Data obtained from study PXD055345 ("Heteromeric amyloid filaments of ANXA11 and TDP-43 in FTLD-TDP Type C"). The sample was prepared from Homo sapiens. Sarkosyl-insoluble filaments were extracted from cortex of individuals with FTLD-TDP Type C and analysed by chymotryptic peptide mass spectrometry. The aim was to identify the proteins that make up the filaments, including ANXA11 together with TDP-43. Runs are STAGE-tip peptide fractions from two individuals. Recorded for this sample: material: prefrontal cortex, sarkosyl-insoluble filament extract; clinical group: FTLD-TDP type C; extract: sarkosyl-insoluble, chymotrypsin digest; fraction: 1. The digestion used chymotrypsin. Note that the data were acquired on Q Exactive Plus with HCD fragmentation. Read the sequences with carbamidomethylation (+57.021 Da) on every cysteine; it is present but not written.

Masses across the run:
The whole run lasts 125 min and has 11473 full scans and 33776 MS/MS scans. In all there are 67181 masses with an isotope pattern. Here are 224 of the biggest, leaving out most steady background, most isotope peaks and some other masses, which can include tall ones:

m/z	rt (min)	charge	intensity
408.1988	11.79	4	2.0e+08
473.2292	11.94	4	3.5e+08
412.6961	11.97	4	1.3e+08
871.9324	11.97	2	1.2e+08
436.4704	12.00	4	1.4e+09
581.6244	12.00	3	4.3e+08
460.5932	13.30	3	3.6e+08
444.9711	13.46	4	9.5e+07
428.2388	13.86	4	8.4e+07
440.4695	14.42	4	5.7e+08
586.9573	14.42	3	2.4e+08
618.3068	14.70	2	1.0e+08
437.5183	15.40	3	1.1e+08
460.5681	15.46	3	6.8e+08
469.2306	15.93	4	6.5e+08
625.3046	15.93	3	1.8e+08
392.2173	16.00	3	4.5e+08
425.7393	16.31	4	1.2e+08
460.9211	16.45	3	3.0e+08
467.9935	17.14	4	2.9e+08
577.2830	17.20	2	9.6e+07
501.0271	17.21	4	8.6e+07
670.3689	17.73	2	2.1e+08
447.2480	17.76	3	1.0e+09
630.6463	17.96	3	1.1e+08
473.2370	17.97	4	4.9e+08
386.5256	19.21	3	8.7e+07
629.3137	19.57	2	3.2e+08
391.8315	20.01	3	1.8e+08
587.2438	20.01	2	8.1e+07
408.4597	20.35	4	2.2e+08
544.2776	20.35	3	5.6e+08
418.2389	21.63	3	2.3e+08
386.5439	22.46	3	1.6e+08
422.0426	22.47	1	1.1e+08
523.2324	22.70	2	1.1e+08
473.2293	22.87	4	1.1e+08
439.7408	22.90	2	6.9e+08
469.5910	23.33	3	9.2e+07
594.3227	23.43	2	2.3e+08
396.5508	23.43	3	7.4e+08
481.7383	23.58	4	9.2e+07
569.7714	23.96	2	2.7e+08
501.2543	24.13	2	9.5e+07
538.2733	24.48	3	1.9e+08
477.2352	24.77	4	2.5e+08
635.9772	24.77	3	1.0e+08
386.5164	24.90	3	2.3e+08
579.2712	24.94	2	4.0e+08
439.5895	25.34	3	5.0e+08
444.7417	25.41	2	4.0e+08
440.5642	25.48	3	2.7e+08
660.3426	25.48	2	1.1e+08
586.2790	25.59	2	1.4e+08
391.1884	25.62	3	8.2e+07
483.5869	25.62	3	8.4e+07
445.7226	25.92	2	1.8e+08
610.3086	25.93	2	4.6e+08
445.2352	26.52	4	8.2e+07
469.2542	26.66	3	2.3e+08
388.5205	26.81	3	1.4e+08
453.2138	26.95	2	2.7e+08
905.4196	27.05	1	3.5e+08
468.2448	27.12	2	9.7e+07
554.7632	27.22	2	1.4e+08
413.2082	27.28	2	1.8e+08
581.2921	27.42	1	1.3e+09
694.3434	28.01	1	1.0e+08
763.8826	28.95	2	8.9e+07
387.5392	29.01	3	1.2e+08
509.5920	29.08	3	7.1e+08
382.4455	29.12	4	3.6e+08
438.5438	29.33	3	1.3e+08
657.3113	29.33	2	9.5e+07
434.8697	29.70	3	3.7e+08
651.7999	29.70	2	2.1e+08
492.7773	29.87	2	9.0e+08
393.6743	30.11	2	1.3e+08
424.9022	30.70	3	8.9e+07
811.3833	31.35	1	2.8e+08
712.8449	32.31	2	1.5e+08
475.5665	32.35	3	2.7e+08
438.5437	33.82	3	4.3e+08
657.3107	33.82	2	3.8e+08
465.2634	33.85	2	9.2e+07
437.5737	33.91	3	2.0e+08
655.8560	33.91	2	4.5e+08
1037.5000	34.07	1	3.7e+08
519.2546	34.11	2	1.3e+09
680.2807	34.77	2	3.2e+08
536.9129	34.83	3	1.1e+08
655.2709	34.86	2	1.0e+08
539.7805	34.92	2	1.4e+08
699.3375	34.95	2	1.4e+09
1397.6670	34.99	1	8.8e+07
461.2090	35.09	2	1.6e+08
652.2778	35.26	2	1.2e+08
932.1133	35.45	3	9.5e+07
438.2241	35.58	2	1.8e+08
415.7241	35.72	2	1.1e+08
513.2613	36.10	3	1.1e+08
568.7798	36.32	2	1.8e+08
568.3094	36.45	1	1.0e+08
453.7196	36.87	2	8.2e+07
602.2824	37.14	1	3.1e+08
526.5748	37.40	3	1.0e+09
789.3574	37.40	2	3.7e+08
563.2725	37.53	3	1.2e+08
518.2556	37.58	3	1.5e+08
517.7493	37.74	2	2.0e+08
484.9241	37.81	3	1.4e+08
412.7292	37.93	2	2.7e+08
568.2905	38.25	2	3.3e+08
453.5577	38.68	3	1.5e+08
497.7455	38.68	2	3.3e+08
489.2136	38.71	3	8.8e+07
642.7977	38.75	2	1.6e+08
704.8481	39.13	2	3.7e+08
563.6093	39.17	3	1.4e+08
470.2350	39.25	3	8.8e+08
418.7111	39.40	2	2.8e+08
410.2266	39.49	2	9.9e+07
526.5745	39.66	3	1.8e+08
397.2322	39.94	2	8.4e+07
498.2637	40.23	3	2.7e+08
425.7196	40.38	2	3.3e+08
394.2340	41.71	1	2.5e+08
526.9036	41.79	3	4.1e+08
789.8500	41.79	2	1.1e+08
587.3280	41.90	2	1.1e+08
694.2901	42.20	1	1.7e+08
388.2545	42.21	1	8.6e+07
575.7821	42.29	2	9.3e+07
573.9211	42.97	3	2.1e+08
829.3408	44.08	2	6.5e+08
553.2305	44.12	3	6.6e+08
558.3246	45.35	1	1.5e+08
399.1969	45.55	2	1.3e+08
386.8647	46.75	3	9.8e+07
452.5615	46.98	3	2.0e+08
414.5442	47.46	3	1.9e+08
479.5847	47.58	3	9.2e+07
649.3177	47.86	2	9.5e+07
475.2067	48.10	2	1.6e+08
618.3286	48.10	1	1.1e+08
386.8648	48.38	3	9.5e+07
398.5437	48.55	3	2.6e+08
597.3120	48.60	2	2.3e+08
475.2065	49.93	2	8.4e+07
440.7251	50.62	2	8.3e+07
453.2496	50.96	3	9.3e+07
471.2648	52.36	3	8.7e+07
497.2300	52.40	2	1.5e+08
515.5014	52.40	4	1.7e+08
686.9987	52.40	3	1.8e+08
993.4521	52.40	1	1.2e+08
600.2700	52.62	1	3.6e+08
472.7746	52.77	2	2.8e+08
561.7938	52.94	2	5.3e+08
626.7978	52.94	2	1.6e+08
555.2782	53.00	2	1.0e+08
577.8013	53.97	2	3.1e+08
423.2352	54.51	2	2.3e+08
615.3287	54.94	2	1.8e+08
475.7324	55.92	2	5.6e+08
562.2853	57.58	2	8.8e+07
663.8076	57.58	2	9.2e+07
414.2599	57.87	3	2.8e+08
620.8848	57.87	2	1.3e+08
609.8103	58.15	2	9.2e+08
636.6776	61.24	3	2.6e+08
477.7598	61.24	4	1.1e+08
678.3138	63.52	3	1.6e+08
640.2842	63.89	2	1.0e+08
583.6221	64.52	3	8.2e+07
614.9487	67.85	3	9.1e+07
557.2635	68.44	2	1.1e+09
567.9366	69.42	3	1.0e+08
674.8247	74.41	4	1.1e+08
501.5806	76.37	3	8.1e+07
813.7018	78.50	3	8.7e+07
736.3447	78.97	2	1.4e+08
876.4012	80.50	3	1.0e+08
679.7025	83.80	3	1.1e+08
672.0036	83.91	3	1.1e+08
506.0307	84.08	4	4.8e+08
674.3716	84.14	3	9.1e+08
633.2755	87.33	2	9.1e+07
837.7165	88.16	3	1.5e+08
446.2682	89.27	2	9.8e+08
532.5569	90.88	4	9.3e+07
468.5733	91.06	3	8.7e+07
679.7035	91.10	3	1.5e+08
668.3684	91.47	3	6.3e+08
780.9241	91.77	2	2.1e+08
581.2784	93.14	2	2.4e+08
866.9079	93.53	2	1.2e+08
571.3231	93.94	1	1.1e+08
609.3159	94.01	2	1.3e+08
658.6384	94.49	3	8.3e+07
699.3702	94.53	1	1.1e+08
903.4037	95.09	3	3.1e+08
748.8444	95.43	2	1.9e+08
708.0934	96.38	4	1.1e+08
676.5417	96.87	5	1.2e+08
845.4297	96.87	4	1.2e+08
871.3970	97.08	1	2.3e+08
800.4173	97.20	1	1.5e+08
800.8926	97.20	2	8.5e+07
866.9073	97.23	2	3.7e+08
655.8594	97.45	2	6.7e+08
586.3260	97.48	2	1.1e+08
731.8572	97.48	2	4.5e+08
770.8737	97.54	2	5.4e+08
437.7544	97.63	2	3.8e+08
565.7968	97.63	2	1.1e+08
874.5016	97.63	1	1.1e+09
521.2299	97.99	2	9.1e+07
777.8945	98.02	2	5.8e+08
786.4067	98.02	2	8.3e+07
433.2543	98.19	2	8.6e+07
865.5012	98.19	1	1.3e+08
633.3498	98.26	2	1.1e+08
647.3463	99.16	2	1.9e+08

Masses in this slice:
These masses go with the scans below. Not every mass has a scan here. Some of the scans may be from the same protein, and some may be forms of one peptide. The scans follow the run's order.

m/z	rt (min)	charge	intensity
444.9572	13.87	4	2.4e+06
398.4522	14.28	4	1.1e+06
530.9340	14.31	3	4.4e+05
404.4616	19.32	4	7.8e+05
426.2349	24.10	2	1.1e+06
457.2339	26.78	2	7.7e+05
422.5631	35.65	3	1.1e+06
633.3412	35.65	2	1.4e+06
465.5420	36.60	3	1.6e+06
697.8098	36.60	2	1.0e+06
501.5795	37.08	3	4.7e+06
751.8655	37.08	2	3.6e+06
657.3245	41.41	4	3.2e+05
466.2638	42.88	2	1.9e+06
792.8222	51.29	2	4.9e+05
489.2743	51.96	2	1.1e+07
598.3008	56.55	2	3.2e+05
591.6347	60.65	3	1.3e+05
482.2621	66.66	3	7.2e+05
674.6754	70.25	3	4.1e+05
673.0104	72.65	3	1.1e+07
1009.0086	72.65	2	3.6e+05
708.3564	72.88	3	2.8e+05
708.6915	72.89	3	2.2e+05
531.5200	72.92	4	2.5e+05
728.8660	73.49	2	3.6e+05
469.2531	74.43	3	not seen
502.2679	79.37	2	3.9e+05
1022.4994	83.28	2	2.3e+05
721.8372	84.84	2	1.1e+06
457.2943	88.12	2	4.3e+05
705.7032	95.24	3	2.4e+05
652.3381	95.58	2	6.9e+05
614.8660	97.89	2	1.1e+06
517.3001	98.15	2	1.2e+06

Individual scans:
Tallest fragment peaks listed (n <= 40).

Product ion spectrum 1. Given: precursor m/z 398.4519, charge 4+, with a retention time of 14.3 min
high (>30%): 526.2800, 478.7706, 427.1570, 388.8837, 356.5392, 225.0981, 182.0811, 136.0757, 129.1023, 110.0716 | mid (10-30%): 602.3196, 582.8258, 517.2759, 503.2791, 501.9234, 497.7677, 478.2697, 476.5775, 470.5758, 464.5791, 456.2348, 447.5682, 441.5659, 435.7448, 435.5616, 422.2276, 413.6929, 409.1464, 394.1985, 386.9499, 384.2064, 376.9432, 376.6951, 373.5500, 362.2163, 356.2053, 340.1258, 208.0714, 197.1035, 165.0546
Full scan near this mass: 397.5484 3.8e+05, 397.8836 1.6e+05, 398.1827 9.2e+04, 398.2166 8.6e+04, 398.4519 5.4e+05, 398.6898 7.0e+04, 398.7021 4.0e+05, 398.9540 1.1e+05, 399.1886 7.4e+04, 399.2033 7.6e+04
Ion assignments: 182.0811 (y1), 497.7677 (y8++), 526.2800 (y9++), 582.8258 (y10++), 388.8837 (y10+++), 456.2348 (y12+++), 501.9234 (y13+++), 376.6951 (y13++++), 225.0981 (b2), 427.1570 (b4), 441.5659 (b12+++), 470.5758 (b13+++), 517.2759 (y9-H2O++), 409.1464 (b4-H2O), 197.1035 (a2), 394.1985 (precursor-NH3++++), 340.1258 (internal HSD), 110.0716 (H immonium), 136.0757 (Y immonium), 376.9432 (y13++++ isotope)
Assignment: SHSDLGKRPTKDSY
Confidence: 0.99

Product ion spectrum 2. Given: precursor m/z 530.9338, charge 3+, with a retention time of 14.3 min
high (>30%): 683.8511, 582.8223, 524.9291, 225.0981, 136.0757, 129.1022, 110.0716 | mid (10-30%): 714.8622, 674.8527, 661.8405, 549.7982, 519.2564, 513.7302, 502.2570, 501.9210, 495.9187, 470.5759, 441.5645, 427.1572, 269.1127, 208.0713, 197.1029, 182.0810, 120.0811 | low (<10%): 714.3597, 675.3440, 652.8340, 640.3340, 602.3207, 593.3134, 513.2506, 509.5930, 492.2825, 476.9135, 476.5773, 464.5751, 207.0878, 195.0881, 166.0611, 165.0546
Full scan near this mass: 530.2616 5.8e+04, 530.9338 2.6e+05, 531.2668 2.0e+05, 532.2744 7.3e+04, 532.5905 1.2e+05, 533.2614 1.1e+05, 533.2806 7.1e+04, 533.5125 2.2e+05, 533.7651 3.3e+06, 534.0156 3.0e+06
Same neutral mass as scan 1, in a different charge state and at about the same time. Shared peaks include scan 1's b2, b4, y1, y10++ and y13+++.
Ion assignments: 182.0810 (y1), 269.1127 (y2), 582.8223 (y10++), 640.3340 (y11++), 683.8511 (y12++), 501.9210 (y13+++), 225.0981 (b2), 427.1572 (b4), 661.8405 (b12++), 674.8527 (y12-H2O++), 675.3440 (y12-NH3++), 207.0878 (b2-H2O), 652.8340 (b12-H2O++), 197.1029 (a2), 524.9291 (precursor-H2O+++), 110.0716 (H immonium), 136.0757 (Y immonium), 502.2570 (y13+++ isotope)
Assignment: SHSDLGKRPTKDSY
Confidence: 0.90

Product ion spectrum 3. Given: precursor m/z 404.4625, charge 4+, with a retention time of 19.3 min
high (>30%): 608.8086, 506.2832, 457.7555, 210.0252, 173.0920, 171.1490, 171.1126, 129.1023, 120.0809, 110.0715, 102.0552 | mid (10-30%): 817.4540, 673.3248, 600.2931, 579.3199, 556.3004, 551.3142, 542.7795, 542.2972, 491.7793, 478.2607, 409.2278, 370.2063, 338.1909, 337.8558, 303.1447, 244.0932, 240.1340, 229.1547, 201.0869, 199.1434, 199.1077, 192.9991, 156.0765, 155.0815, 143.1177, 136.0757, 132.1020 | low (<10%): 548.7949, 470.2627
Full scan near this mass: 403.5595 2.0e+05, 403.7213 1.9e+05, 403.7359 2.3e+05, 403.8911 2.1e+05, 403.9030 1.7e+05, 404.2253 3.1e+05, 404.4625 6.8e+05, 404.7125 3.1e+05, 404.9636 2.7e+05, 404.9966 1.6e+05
Ion assignments: 303.1447 (y2), 608.8086 (y11++), 673.3248 (y12++), 199.1434 (b2), 478.2607 (y9-H2O++), 542.2972 (y10-H2O++), 542.7795 (y10-NH3++), 600.2931 (y11-NH3++), 171.1490 (a2), 102.0552 (E immonium), 110.0715 (H immonium), 120.0809 (F immonium)
Assignment: VVAEN(+0.98)QQGKSKAAHF
Confidence: 0.40
Also possible: VVAENQ(+0.98)QGKSKAAHF (prob. 0.10); VVAENQQ(+0.98)GKSKAAHF (prob. 0.10); something unlisted (prob. 0.40)
The fragments leave the site open.

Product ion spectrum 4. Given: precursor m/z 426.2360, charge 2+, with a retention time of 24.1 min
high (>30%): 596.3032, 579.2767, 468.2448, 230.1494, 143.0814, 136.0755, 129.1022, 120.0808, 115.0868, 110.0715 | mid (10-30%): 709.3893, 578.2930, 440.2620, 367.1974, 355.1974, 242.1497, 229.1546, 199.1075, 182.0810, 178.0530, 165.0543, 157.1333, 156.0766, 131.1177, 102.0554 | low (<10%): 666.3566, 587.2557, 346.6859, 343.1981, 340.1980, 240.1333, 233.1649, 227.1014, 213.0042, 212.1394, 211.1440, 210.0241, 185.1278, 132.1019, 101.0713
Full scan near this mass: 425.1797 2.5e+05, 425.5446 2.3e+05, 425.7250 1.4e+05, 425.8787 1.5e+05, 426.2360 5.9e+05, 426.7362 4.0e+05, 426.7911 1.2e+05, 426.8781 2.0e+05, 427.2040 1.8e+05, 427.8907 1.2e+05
Ion assignments: 182.0810 (y1), 367.1974 (y3), 468.2448 (y4), 596.3032 (y5), 709.3893 (y6), 355.1974 (y6++), 143.0814 (b2), 578.2930 (y5-H2O), 579.2767 (y5-NH3), 346.6859 (y6-NH3++), 115.0868 (a2), 157.1333 (internal AL-CO), 185.1278 (internal AL), 212.1394 (internal TK-H2O), 230.1494 (internal TK), 242.1497 (internal LQ), 343.1981 (internal LQT), 101.0713 (Q immonium), 136.0755 (Y immonium)
Assignment: AALQTKGY
Confidence: 0.99

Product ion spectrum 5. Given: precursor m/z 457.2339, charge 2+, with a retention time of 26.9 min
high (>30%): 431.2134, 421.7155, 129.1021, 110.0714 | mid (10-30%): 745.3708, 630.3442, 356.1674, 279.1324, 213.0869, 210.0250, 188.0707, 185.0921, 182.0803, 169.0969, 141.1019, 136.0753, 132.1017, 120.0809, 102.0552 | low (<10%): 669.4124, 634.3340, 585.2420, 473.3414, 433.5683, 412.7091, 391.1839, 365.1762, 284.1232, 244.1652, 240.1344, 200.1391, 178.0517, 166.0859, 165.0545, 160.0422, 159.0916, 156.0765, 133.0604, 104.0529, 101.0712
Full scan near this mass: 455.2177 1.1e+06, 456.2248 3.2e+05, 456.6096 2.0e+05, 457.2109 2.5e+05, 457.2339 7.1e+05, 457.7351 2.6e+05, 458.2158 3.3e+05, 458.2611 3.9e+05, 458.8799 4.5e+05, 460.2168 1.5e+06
Ion assignments: 132.1017 (y1), 431.2134 (y4), 630.3442 (y6), 745.3708 (y7), 421.7155 (y8++), 169.0969 (b2), 284.1232 (b3), 412.7091 (y8-H2O++), 141.1019 (a2)
Assignment: APDAKPSDL
Confidence: 0.99

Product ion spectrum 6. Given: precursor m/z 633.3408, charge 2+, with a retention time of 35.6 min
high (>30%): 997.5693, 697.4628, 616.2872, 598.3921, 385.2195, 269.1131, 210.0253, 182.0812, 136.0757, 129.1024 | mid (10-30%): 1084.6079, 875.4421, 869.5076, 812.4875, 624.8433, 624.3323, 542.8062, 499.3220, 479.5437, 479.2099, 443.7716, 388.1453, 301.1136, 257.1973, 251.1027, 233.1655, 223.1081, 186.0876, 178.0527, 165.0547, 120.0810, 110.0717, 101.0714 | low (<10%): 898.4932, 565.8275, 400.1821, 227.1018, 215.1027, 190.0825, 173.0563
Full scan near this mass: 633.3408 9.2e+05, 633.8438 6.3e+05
Ion assignments: 182.0812 (y1), 269.1131 (y2), 257.1973 (b2), 499.3220 (b4), 598.3921 (b5), 697.4628 (b6), 812.4875 (b7), 869.5076 (b8), 997.5693 (b9), 1084.6079 (b10), 542.8062 (b10++), 251.1027 (y2-H2O), 624.3323 (precursor-H2O++), 173.0563 (internal DG), 186.0876 (internal GQ), 215.1027 (internal VD), 301.1136 (internal DGQ), 388.1453 (internal DGQS), 400.1821 (internal VDGQ), 101.0714 (Q immonium), 136.0757 (Y immonium)
Assignment: KKEIVVDGQSY
Confidence: 0.99

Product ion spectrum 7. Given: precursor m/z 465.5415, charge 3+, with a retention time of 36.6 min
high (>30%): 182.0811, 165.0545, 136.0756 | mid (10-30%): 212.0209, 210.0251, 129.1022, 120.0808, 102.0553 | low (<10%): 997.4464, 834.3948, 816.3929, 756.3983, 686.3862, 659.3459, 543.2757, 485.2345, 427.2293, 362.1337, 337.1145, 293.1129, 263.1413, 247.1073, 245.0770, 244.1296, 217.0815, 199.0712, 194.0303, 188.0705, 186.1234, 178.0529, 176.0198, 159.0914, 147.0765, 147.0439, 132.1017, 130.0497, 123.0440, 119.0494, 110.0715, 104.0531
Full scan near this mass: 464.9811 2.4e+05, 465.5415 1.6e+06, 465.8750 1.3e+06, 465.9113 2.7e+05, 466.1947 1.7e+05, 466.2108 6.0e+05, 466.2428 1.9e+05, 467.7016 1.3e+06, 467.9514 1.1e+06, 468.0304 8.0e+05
Ion assignments: 182.0811 (y1), 186.1234 (b2), 834.3948 (b7), 997.4464 (b8), 293.1129 (y2-H2O), 816.3929 (b7-H2O), 199.0712 (internal SE-H2O), 217.0815 (internal SE), 245.0770 (internal ED), 102.0553 (E immonium), 120.0808 (F immonium), 136.0756 (Y immonium)
Assignment: GKKFEDEYSEY
Confidence: 0.90

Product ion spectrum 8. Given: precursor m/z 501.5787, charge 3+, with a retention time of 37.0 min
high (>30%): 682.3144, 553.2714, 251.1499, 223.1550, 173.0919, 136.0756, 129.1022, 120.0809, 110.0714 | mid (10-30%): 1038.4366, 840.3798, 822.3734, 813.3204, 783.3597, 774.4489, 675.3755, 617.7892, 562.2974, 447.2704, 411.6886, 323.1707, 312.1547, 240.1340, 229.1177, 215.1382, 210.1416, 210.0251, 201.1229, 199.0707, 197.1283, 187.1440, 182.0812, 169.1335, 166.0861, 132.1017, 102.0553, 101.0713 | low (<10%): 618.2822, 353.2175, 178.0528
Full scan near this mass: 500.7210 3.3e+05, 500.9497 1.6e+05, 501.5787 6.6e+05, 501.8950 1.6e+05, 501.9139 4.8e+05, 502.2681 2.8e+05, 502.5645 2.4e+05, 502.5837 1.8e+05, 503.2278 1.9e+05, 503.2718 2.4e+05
Ion assignments: 182.0812 (y1), 553.2714 (y4), 682.3144 (y5), 783.3597 (y6), 840.3798 (y7), 251.1499 (b2), 447.2704 (b4), 562.2974 (b5), 822.3734 (y7-H2O), 411.6886 (y7-H2O++), 617.7892 (y11-H2O++), 618.2822 (y11-NH3++), 323.1707 (b6-H2O++), 223.1550 (a2), 169.1335 (internal PV-CO), 197.1283 (internal PV), 312.1547 (internal PVD), 102.0553 (E immonium), 110.0714 (H immonium), 136.0756 (Y immonium)
Assignment: HLPVDTGTENRTY
Confidence: 0.99

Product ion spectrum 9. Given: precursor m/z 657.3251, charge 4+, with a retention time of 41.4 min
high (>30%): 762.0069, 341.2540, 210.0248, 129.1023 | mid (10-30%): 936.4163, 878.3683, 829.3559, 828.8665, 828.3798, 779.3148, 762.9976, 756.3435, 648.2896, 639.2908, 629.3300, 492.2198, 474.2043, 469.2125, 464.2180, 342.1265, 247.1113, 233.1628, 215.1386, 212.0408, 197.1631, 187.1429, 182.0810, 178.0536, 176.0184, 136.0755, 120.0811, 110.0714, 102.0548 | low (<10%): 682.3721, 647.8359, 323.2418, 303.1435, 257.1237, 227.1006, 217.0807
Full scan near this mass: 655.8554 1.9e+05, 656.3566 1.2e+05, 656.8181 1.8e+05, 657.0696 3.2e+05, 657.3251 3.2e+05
Ion assignments: 182.0810 (y1), 828.3798 (y14++), 936.4163 (y16++), 648.2896 (y17+++), 762.0069 (y20+++), 341.2540 (b3), 682.3721 (b6), 469.2125 (y8-NH3++), 323.2418 (b3-H2O), 342.1265 (internal PED), 102.0548 (E immonium), 136.0755 (Y immonium)
Assignment: KVIPEDASESEEKLDQKEDGSKY picked at isotope +2
Confidence: 0.60
Also possible: something unlisted (prob. 0.40)

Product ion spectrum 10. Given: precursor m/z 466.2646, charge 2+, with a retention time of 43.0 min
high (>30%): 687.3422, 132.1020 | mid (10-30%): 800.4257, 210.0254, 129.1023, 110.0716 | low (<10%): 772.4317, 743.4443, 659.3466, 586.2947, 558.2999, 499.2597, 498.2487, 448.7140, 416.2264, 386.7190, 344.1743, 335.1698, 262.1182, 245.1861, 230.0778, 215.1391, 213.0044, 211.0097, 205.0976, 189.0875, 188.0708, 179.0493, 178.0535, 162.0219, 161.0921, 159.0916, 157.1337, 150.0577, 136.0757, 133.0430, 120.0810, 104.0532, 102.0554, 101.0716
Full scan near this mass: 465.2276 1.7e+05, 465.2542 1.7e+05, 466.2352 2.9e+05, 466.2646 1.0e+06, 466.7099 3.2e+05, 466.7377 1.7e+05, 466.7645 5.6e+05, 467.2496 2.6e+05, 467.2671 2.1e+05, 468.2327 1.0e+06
Ion assignments: 132.1020 (y1), 245.1861 (y2), 743.4443 (y7), 189.0875 (b2), 416.2264 (b4), 558.2999 (b6), 687.3422 (b7), 344.1743 (b7++), 800.4257 (b8), 335.1698 (b7-H2O++), 161.0921 (a2), 659.3466 (a7), 772.4317 (a8), 102.0554 (E immonium)
Assignment: TSARAAEIL
Confidence: 0.95

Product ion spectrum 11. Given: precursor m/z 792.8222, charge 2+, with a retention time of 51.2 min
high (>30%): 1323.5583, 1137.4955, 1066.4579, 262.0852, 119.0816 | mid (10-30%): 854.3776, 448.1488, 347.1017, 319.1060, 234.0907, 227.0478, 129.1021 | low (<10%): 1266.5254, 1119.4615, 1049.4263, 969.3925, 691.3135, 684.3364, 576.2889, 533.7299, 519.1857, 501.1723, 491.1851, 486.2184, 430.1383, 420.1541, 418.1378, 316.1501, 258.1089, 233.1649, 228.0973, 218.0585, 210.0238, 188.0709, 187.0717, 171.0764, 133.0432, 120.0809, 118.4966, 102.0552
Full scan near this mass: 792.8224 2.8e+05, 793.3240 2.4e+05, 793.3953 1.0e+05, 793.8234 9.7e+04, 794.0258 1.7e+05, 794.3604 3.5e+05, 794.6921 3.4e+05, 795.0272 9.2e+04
Ion assignments: 576.2889 (y4), 691.3135 (y5), 854.3776 (y6), 1066.4579 (y8), 533.7299 (y8++), 1137.4955 (y9), 1266.5254 (y10), 1323.5583 (y11), 262.0852 (b2), 319.1060 (b3), 448.1488 (b4), 519.1857 (b5), 1049.4263 (y8-NH3), 430.1383 (b4-H2O), 501.1723 (b5-H2O), 234.0907 (a2), 420.1541 (a4), 187.0717 (internal GE), 218.0585 (internal CG), 258.1089 (internal GEA), 347.1017 (internal CGE), 418.1378 (internal CGEA), 102.0552 (E immonium), 133.0432 (C(cam) immonium)
Assignment: TCGEAPDYDRSQW
Confidence: 0.99

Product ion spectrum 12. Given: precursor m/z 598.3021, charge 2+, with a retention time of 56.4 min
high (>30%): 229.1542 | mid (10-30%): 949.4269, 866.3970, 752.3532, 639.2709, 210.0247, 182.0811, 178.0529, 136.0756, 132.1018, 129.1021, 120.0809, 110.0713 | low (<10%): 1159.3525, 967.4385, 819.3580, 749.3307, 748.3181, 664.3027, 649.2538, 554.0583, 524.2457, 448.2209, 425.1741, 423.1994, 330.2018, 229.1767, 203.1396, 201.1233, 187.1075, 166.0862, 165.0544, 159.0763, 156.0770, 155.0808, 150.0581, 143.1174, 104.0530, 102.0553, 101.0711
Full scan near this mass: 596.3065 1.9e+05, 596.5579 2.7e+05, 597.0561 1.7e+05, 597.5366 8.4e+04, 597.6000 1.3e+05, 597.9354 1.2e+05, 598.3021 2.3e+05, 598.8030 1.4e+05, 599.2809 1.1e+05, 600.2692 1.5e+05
Ion assignments: 132.1018 (y1), 229.1542 (y2), 330.2018 (y3), 423.1994 (b4), 524.2457 (b5), 639.2709 (b6), 752.3532 (b7), 866.3970 (b8), 967.4385 (b9), 949.4269 (b9-H2O), 187.1075 (a2), 425.1741 (internal DAHT), 110.0713 (H immonium)
Assignment: VDAHTDINTPL
Confidence: 0.99

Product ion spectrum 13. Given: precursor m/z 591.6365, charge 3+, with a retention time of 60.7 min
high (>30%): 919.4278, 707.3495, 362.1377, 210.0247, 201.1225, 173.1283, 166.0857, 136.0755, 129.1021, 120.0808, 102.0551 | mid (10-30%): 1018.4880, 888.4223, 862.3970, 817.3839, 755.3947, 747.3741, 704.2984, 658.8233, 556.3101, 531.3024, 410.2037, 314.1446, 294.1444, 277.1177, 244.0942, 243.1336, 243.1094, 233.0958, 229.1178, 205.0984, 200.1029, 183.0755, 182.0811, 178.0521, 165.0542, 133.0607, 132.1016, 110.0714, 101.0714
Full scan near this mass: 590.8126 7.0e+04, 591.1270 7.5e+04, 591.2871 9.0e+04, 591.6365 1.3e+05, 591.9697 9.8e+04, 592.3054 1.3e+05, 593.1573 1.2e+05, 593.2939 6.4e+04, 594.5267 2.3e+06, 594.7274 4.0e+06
Ion assignments: 205.0984 (y1), 531.3024 (y4), 747.3741 (y6), 862.3970 (y7), 919.4278 (y8), 1018.4880 (y9), 200.1029 (b2), 755.3947 (b8), 183.0755 (b2-NH3), 101.0714 (Q immonium), 102.0551 (E immonium)
Assignment: AQAGKEVAVGDSEGRIW
Confidence: 0.90

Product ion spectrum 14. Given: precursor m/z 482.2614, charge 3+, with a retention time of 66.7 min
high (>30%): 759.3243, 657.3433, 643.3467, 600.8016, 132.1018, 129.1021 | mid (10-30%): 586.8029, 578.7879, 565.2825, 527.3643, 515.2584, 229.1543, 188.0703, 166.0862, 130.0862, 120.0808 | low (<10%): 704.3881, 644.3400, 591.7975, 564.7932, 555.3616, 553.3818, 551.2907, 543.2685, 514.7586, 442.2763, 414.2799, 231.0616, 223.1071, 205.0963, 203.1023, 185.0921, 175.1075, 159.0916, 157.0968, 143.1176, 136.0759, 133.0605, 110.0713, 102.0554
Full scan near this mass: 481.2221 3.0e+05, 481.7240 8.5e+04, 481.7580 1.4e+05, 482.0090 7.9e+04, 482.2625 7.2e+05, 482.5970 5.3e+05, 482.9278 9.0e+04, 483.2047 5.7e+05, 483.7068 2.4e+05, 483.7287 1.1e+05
Ion assignments: 132.1018 (y1), 515.2584 (b5), 759.3243 (b7), 514.7586 (b9++), 565.2825 (b10++), 600.8016 (b11++), 657.3433 (b12++), 555.3616 (y5-H2O), 591.7975 (b11-H2O++), 442.2763 (internal LRTA), 102.0554 (E immonium)
Assignment: RATADEDLRTAIL
Confidence: 0.99

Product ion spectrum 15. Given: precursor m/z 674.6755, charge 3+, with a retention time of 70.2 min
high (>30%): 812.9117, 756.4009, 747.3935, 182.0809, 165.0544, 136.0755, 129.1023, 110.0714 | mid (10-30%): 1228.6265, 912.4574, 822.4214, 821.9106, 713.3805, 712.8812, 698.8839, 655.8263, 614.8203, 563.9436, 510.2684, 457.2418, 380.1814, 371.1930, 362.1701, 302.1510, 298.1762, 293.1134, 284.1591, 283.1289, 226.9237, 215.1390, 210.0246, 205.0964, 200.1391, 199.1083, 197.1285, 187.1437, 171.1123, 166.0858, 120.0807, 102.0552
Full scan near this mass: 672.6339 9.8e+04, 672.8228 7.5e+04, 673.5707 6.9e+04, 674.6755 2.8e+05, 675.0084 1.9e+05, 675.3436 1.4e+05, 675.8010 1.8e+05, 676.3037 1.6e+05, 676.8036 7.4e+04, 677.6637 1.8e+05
Ion assignments: 182.0809 (y1), 283.1289 (y2), 380.1814 (y3), 215.1390 (b2), 614.8203 (b12++), 712.8812 (b14++), 756.4009 (b15++), 362.1701 (y3-H2O), 197.1285 (b2-H2O), 298.1762 (b3-H2O), 747.3935 (b15-H2O++), 812.9117 (b16-H2O++), 912.4574 (b18-NH3++), 187.1437 (a2), 171.1123 (internal IG), 199.1083 (internal TP), 284.1591 (internal PVS), 110.0714 (H immonium), 136.0755 (Y immonium), 713.3805 (b14++ isotope)
Assignment: LTTPQHTAIGAHPVSMPTY
Confidence: 0.90

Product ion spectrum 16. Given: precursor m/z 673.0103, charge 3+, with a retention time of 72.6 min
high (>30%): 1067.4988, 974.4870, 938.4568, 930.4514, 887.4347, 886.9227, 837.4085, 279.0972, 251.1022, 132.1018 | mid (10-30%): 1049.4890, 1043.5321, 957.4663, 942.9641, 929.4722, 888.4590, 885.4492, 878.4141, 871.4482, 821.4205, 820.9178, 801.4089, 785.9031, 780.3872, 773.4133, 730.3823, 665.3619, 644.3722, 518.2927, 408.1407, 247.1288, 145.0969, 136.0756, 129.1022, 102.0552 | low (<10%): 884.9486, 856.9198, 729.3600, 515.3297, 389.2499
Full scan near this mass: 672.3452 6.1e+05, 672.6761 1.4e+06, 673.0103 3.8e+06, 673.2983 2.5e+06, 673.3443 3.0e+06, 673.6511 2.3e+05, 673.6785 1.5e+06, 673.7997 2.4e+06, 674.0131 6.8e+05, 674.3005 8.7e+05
Ion assignments: 132.1018 (y1), 515.3297 (y4), 644.3722 (y5), 773.4133 (y6), 974.4870 (y8), 801.4089 (b8), 930.4514 (b9), 1043.5321 (b10), 886.9227 (b16++), 957.4663 (y8-NH3), 878.4141 (b16-NH3++), 102.0552 (E immonium)
Assignment: KSVTEQGAELSNEERNLL
Confidence: 0.99

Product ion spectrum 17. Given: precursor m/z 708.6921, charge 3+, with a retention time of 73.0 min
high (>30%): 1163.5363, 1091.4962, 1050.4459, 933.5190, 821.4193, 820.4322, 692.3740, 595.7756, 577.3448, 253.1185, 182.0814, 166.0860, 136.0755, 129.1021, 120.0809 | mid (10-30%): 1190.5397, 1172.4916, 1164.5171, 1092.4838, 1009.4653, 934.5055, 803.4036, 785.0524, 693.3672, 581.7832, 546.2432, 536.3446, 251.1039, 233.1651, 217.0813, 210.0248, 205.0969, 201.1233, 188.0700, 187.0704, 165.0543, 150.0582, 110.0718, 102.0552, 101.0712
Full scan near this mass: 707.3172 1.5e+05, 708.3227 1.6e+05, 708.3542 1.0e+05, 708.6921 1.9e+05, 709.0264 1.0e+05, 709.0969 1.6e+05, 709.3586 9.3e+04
Ion assignments: 166.0860 (y1), 577.3448 (y5), 692.3740 (y6), 820.4322 (y7), 933.5190 (y8), 1091.4962 (b10), 546.2432 (b10++), 1190.5397 (b11), 595.7756 (b11++), 803.4036 (y7-NH3), 101.0712 (Q immonium), 102.0552 (E immonium), 120.0809 (F immonium)
Assignment: TKTKGDSDEEVIQDGVRVF picked at isotope +1
Confidence: 0.90

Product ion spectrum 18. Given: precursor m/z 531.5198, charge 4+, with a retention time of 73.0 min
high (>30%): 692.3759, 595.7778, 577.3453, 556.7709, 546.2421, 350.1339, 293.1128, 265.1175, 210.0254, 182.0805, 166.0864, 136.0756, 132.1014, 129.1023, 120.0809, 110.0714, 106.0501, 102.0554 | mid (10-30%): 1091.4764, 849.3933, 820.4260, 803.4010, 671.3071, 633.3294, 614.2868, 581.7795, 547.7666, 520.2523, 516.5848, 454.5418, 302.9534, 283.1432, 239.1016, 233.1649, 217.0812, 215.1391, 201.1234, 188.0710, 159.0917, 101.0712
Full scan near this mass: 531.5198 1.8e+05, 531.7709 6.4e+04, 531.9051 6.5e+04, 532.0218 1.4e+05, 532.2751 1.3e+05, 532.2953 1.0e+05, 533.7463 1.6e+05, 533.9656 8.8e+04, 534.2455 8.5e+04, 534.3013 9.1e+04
Ion assignments: 166.0864 (y1), 577.3453 (y5), 692.3759 (y6), 820.4260 (y7), 1091.4764 (b10), 546.2421 (b10++), 595.7778 (b11++), 803.4010 (y7-NH3), 101.0712 (Q immonium), 102.0554 (E immonium), 120.0809 (F immonium)
Assignment: TKTKGDSDEEVIQDGVRVF
Confidence: 0.90

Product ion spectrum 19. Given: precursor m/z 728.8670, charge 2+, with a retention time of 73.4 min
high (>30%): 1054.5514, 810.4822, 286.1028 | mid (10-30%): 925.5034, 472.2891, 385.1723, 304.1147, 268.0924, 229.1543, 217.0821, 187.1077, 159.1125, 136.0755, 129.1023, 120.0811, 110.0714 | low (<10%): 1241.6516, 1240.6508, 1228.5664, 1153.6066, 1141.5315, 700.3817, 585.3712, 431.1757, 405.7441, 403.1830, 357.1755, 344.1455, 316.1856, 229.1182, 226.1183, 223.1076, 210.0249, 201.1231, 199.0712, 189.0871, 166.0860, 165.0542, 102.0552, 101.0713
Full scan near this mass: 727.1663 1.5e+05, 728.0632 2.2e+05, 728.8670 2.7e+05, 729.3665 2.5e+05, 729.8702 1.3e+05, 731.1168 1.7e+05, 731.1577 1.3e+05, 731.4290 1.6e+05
Ion assignments: 229.1543 (y2), 316.1856 (y3), 472.2891 (y4), 585.3712 (y5), 810.4822 (y7), 405.7441 (y7++), 925.5034 (y8), 1054.5514 (y9), 1153.6066 (y10), 1240.6508 (y11), 217.0821 (b2), 304.1147 (b3), 403.1830 (b4), 1141.5315 (b10), 1228.5664 (b11), 199.0712 (b2-H2O), 286.1028 (b3-H2O), 385.1723 (b4-H2O), 189.0871 (a2), 159.1125 (internal SV-CO), 187.1077 (internal SV), 201.1231 (internal VE-CO), 226.1183 (internal PQ), 229.1182 (internal VE), 344.1455 (internal VED), 431.1757 (internal SVED), 101.0713 (Q immonium), 102.0552 (E immonium), 1241.6516 (y11 isotope)
Assignment: DTSVEDPQLRSPL
Confidence: 0.99

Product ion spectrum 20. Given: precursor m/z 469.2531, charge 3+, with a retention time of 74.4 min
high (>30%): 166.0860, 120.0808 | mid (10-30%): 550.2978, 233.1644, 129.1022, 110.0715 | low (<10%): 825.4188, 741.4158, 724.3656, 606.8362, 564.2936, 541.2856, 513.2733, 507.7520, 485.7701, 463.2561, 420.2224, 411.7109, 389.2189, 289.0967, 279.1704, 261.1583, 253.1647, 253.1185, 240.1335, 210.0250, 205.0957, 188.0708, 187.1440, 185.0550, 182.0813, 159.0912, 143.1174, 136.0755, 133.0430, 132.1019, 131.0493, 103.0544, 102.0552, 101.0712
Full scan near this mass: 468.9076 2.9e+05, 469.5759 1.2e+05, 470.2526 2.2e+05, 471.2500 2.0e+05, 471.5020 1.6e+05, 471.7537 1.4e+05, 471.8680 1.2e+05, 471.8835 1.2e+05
Ion assignments: 166.0860 (y1), 279.1704 (y2), 564.2936 (y5), 261.1583 (b2), 389.2189 (b3), 741.4158 (b6), 507.7520 (b9++), 724.3656 (b6-NH3), 825.4188 (b7-NH3), 233.1644 (a2), 463.2561 (precursor-H2O+++), 101.0712 (Q immonium), 110.0715 (H immonium), 120.0808 (F immonium)
Assignment: FIQHSKTN(+0.98)GILF
Confidence: 0.35
Also possible: something unlisted (prob. 0.65)

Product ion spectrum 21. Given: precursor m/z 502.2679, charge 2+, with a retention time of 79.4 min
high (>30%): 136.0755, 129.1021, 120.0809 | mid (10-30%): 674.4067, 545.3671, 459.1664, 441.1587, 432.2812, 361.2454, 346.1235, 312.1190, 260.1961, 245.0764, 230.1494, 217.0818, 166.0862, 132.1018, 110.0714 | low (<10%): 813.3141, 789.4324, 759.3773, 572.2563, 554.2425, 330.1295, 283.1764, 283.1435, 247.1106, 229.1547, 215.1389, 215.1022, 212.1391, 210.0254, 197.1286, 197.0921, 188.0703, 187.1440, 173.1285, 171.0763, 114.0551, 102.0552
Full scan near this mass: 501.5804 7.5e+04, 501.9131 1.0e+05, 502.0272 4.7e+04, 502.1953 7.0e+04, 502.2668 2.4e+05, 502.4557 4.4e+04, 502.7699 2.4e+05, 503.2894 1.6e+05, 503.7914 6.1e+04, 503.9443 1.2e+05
Ion assignments: 132.1018 (y1), 260.1961 (y2), 361.2454 (y3), 432.2812 (y4), 545.3671 (y5), 674.4067 (y6), 789.4324 (y7), 114.0551 (b1), 215.1022 (b2), 330.1295 (b3), 459.1664 (b4), 572.2563 (b5), 197.0921 (b2-H2O), 312.1190 (b3-H2O), 441.1587 (b4-H2O), 554.2425 (b5-H2O), 346.1235 (internal TDE), 102.0552 (E immonium)
Assignment: (+42.01)-ATDELATKL
Confidence: 0.99

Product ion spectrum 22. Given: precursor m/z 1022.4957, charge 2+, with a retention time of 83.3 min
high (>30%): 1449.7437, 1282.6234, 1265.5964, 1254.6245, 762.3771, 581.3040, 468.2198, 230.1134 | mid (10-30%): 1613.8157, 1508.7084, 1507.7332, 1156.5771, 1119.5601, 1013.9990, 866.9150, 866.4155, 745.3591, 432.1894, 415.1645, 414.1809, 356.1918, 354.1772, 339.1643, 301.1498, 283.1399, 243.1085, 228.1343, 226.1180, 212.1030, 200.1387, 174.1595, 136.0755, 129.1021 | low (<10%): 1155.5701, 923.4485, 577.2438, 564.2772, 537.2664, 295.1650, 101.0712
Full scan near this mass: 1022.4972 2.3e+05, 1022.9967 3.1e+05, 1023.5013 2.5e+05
Ion assignments: 295.1650 (y2), 537.2664 (y4), 762.3771 (y6), 1449.7437 (y12), 230.1134 (b2), 301.1498 (b3), 432.1894 (b4), 1119.5601 (b10), 1282.6234 (b11), 1507.7332 (b13), 212.1030 (b2-H2O), 283.1399 (b3-H2O), 414.1809 (b4-H2O), 415.1645 (b4-NH3), 577.2438 (b5-H2O), 1265.5964 (b11-NH3), 866.4155 (b15-H2O++), 866.9150 (b15-NH3++), 923.4485 (b16-NH3++), 101.0712 (a1), 1254.6245 (a11), 200.1387 (internal NL-CO), 226.1180 (internal PQ), 228.1343 (internal NL), 243.1085 (internal QN), 354.1772 (internal PQQ), 356.1918 (internal QNL), 468.2198 (internal PQQN), 581.3040 (internal PQQNL), 136.0755 (Y immonium)
Assignment: QTAMYPIRSAYPQQNLY
Confidence: 0.90

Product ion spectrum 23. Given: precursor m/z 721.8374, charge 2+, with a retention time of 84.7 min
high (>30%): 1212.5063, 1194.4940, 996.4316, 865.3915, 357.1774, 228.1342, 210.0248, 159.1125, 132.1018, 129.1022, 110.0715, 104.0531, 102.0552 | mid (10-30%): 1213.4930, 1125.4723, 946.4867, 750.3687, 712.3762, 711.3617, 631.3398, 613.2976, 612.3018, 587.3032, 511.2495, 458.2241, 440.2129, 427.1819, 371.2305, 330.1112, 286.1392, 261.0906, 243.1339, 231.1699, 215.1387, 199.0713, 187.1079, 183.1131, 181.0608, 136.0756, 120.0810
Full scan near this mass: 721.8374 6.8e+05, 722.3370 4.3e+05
Ion assignments: 132.1018 (y1), 231.1699 (y2), 371.2305 (b3), 587.3032 (b5), 750.3687 (b6), 865.3915 (b7), 996.4316 (b8), 1125.4723 (b9), 1212.5063 (b10), 1194.4940 (b10-H2O), 159.1125 (internal SV-CO), 187.1079 (internal SV), 215.1387 (internal LE-CO), 243.1339 (internal LE), 261.0906 (internal ME), 102.0552 (E immonium), 104.0531 (M immonium), 136.0756 (Y immonium)
Assignment: KLEESYDMESVL
Confidence: 0.99

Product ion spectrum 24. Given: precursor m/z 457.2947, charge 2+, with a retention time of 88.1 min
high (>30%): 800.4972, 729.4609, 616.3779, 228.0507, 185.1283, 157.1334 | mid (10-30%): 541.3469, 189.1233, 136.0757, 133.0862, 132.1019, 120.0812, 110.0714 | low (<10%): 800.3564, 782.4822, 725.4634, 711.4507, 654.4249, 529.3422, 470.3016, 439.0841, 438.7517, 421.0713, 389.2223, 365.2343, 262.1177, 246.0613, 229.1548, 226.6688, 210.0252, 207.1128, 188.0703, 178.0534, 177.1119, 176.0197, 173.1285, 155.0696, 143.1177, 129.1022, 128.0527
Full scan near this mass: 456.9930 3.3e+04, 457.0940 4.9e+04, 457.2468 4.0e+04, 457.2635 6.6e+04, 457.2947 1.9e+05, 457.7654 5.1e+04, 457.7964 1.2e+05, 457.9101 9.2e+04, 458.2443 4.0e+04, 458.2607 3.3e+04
Ion assignments: 132.1019 (y1), 189.1233 (y2), 529.3422 (y5), 616.3779 (y6), 729.4609 (y7), 365.2343 (y7++), 800.4972 (y8), 185.1283 (b2), 541.3469 (b5), 654.4249 (b6), 725.4634 (b7), 782.4822 (b8), 711.4507 (y7-H2O), 157.1334 (a2)
Assignment: LALSRIAGL
Confidence: 0.99

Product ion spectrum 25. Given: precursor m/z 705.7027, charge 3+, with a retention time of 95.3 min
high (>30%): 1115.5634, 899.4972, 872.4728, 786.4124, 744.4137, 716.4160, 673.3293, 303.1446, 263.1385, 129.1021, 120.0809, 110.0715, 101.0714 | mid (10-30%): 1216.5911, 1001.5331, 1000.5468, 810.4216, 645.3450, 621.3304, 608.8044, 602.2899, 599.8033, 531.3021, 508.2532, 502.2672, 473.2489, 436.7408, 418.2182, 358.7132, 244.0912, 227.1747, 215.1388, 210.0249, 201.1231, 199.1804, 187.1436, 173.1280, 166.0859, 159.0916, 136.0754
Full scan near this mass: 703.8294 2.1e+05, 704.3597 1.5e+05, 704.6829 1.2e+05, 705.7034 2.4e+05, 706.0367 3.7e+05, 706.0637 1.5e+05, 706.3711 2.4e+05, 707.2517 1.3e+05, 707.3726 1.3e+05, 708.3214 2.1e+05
Ion assignments: 166.0859 (y1), 303.1446 (y2), 473.2489 (y4), 602.2899 (y5), 673.3293 (y6), 786.4124 (y7), 899.4972 (y8), 418.2182 (b3), 531.3021 (b4), 645.3450 (b6), 744.4137 (b7), 872.4728 (b8), 436.7408 (b8++), 1115.5634 (b10), 608.8044 (b11++), 599.8033 (b11-H2O++), 716.4160 (a7), 187.1436 (internal TI-CO), 199.1804 (internal IL-CO), 215.1388 (internal TI), 227.1747 (internal IL), 244.0912 (internal QD), 101.0714 (Q immonium), 110.0715 (H immonium), 120.0809 (F immonium)
Assignment: FNRIGGVQQDTILAEGLHF
Confidence: 0.99

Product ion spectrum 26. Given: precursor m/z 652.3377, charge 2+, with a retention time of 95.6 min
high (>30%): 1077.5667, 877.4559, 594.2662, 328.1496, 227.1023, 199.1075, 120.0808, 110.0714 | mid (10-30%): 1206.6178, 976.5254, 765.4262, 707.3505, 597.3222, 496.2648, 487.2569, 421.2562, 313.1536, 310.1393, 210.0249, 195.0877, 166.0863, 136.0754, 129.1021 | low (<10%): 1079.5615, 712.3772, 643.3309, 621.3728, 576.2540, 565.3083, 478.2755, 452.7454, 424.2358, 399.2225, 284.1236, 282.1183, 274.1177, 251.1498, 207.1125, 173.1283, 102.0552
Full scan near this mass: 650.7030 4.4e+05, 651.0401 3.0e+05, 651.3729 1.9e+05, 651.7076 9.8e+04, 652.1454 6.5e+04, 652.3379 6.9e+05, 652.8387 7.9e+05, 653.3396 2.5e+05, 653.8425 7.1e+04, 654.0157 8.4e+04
Ion assignments: 166.0863 (y1), 313.1536 (y2), 594.2662 (y5), 707.3505 (y6), 877.4559 (y8), 976.5254 (y9), 1077.5667 (y10), 1206.6178 (y11), 227.1023 (b2), 328.1496 (b3), 597.3222 (b6), 424.2358 (b8++), 452.7454 (b9++), 496.2648 (b10++), 576.2540 (y5-H2O), 310.1393 (b3-H2O), 487.2569 (b10-H2O++), 199.1075 (a2), 643.3309 (precursor-H2O++), 195.0877 (internal HG), 251.1498 (internal IH), 282.1183 (internal HGS), 421.2562 (internal GLIH), 102.0552 (E immonium), 110.0714 (H immonium), 120.0808 (F immonium)
Assignment: PETVGLIHGSFF
Confidence: 0.99

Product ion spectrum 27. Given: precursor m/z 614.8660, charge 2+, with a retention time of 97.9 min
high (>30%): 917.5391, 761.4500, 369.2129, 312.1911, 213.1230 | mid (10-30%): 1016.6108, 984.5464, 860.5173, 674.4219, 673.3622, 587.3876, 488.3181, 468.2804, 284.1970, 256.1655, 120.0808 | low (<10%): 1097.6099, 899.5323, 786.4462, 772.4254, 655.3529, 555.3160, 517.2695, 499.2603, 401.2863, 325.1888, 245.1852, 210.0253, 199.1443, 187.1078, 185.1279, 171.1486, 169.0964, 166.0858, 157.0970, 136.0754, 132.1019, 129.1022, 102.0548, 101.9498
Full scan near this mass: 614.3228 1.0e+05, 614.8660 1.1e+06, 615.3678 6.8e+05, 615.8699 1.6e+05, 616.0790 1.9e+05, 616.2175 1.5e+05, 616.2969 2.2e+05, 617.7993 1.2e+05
Ion assignments: 132.1019 (y1), 245.1852 (y2), 401.2863 (y3), 488.3181 (y4), 587.3876 (y5), 674.4219 (y6), 761.4500 (y7), 860.5173 (y8), 917.5391 (y9), 1016.6108 (y10), 213.1230 (b2), 312.1911 (b3), 369.2129 (b4), 468.2804 (b5), 555.3160 (b6), 984.5464 (b10), 899.5323 (y9-H2O), 185.1279 (a2), 284.1970 (a3), 129.1022 (internal VG-CO), 157.0970 (internal VG), 169.0964 (internal VS-H2O), 171.1486 (internal VV-CO), 187.1078 (internal VS), 199.1443 (internal VV), 256.1655 (internal VVG)
Assignment: (+42.01)-AVVGVSSVSRLL
Confidence: 0.99

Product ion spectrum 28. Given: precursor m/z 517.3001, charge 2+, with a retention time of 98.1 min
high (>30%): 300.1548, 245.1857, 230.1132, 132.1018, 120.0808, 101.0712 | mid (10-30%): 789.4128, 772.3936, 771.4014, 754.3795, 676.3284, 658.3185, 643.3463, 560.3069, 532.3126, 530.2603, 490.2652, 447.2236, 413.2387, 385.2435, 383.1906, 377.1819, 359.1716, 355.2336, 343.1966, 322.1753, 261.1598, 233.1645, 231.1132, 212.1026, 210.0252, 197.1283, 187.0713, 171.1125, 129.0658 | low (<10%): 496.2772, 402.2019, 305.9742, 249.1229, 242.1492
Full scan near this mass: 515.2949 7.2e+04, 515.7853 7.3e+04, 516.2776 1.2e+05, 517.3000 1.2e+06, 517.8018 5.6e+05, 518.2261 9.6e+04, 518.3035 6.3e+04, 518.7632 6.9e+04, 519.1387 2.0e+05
Ion assignments: 132.1018 (y1), 245.1857 (y2), 171.1125 (b2), 300.1548 (b3), 413.2387 (b4), 560.3069 (b5), 789.4128 (b7), 355.2336 (y3-H2O), 643.3463 (b6-H2O), 771.4014 (b7-H2O), 772.3936 (b7-NH3), 385.2435 (a4), 532.3126 (a5), 187.0713 (internal GE), 212.1026 (internal TQ-H2O), 230.1132 (internal TQ), 231.1132 (internal FT-H2O), 233.1645 (internal IF-CO), 242.1492 (internal QI), 249.1229 (internal FT), 261.1598 (internal IF), 343.1966 (internal TQI), 359.1716 (internal FTQ-H2O), 377.1819 (internal FTQ), 447.2236 (internal GEIF), 490.2652 (internal IFTQ), 101.0712 (Q immonium), 120.0808 (F immonium)
Assignment: IGEIFTQIL
Confidence: 0.95

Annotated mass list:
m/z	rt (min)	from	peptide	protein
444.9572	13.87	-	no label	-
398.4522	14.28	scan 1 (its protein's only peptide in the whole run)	SHSDLGKRPTKDSY	MAG (rests on one peptide)
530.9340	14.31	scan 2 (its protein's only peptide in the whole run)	SHSDLGKRPTKDSY	MAG (rests on one peptide)
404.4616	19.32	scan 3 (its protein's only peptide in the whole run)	VVAEN(+0.98)QQGKSKAAHF (only a guess)	NCAM1, if the peptide is right (rests on one peptide)
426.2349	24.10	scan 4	AALQTKGY	JOSD1
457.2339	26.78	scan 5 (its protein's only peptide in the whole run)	APDAKPSDL	MLC1 (rests on one peptide)
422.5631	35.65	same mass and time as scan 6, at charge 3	KKEIVVDGQSY	AGAP1 (or a close relative)
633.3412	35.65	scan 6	KKEIVVDGQSY	AGAP1 (or a close relative)
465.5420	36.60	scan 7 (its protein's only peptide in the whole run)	GKKFEDEYSEY	PPIL3 (rests on one peptide)
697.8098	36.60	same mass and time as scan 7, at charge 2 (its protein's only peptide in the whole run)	GKKFEDEYSEY	PPIL3 (rests on one peptide)
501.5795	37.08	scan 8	HLPVDTGTENRTY	FAM168A
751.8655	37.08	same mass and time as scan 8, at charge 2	HLPVDTGTENRTY	FAM168A
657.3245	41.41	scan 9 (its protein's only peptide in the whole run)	KVIPEDASESEEKLDQKEDGSKY picked at isotope +2 (uncertain)	ADNP, if the peptide is right (rests on one peptide)
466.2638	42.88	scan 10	TSARAAEIL	ATP1A1
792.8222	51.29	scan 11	TCGEAPDYDRSQW	GSTM3
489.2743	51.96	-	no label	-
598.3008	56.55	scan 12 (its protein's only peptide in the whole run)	VDAHTDINTPL	ARG1 (rests on one peptide)
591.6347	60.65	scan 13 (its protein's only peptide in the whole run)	AQAGKEVAVGDSEGRIW	DYNC1I1 (rests on one peptide)
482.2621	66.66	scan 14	RATADEDLRTAIL	AGAP1 (or a close relative)
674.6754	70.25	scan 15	LTTPQHTAIGAHPVSMPTY	FAM168A
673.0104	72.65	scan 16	KSVTEQGAELSNEERNLL	YWHAZ
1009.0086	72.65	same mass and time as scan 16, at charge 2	KSVTEQGAELSNEERNLL	YWHAZ
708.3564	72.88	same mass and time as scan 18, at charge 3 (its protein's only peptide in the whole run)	TKTKGDSDEEVIQDGVRVF	ISCA1 (rests on one peptide)
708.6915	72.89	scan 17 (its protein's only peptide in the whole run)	TKTKGDSDEEVIQDGVRVF picked at isotope +1	ISCA1 (rests on one peptide)
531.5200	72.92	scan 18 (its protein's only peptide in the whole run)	TKTKGDSDEEVIQDGVRVF	ISCA1 (rests on one peptide)
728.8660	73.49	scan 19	DTSVEDPQLRSPL	AGAP2
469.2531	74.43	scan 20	FIQHSKTN(+0.98)GILF (only a guess)	SERPINB6, if the peptide is right
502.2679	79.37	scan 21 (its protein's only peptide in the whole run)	(+42.01)-ATDELATKL	EFHD2 (rests on one peptide)
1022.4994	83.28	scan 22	QTAMYPIRSAYPQQNLY	FAM168A
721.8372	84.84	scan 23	KLEESYDMESVL	SERPINB6
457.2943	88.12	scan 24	LALSRIAGL	ATP1A1
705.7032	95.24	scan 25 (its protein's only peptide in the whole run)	FNRIGGVQQDTILAEGLHF	PHB2 (rests on one peptide)
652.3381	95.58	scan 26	PETVGLIHGSFF	SLC17A7 (or a close relative)
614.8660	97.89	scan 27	(+42.01)-AVVGVSSVSRLL	COX6A1
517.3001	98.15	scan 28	IGEIFTQIL	SERPINB6

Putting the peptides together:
- Scans 6 and 14: 2 peptides of Arf-GAP with GTPase, ANK repeat and PH domain-containing protein 1 (AGAP1, Q9UPQ3). These scans cover residues 108-118 and 738-750 of its 857 residues. Each could also come from a close relative.
- Scans 8, 15 and 22: 3 peptides of Protein FAM168A (FAM168A, Q92567). These scans cover residues 82-94, 131-147 and 211-229 of its 244 residues.
- Scans 10 and 24: 2 peptides of Sodium/potassium-transporting ATPase subunit alpha-1 (ATP1A1, P05023). These scans cover residues 64-72 and 419-427 of its 1023 residues.
- Scans 23 and 28: 2 peptides of Serpin B6 (SERPINB6, P35237). These scans cover residues 211-219 and 275-286 of its 376 residues. Scan 20 may belong here too.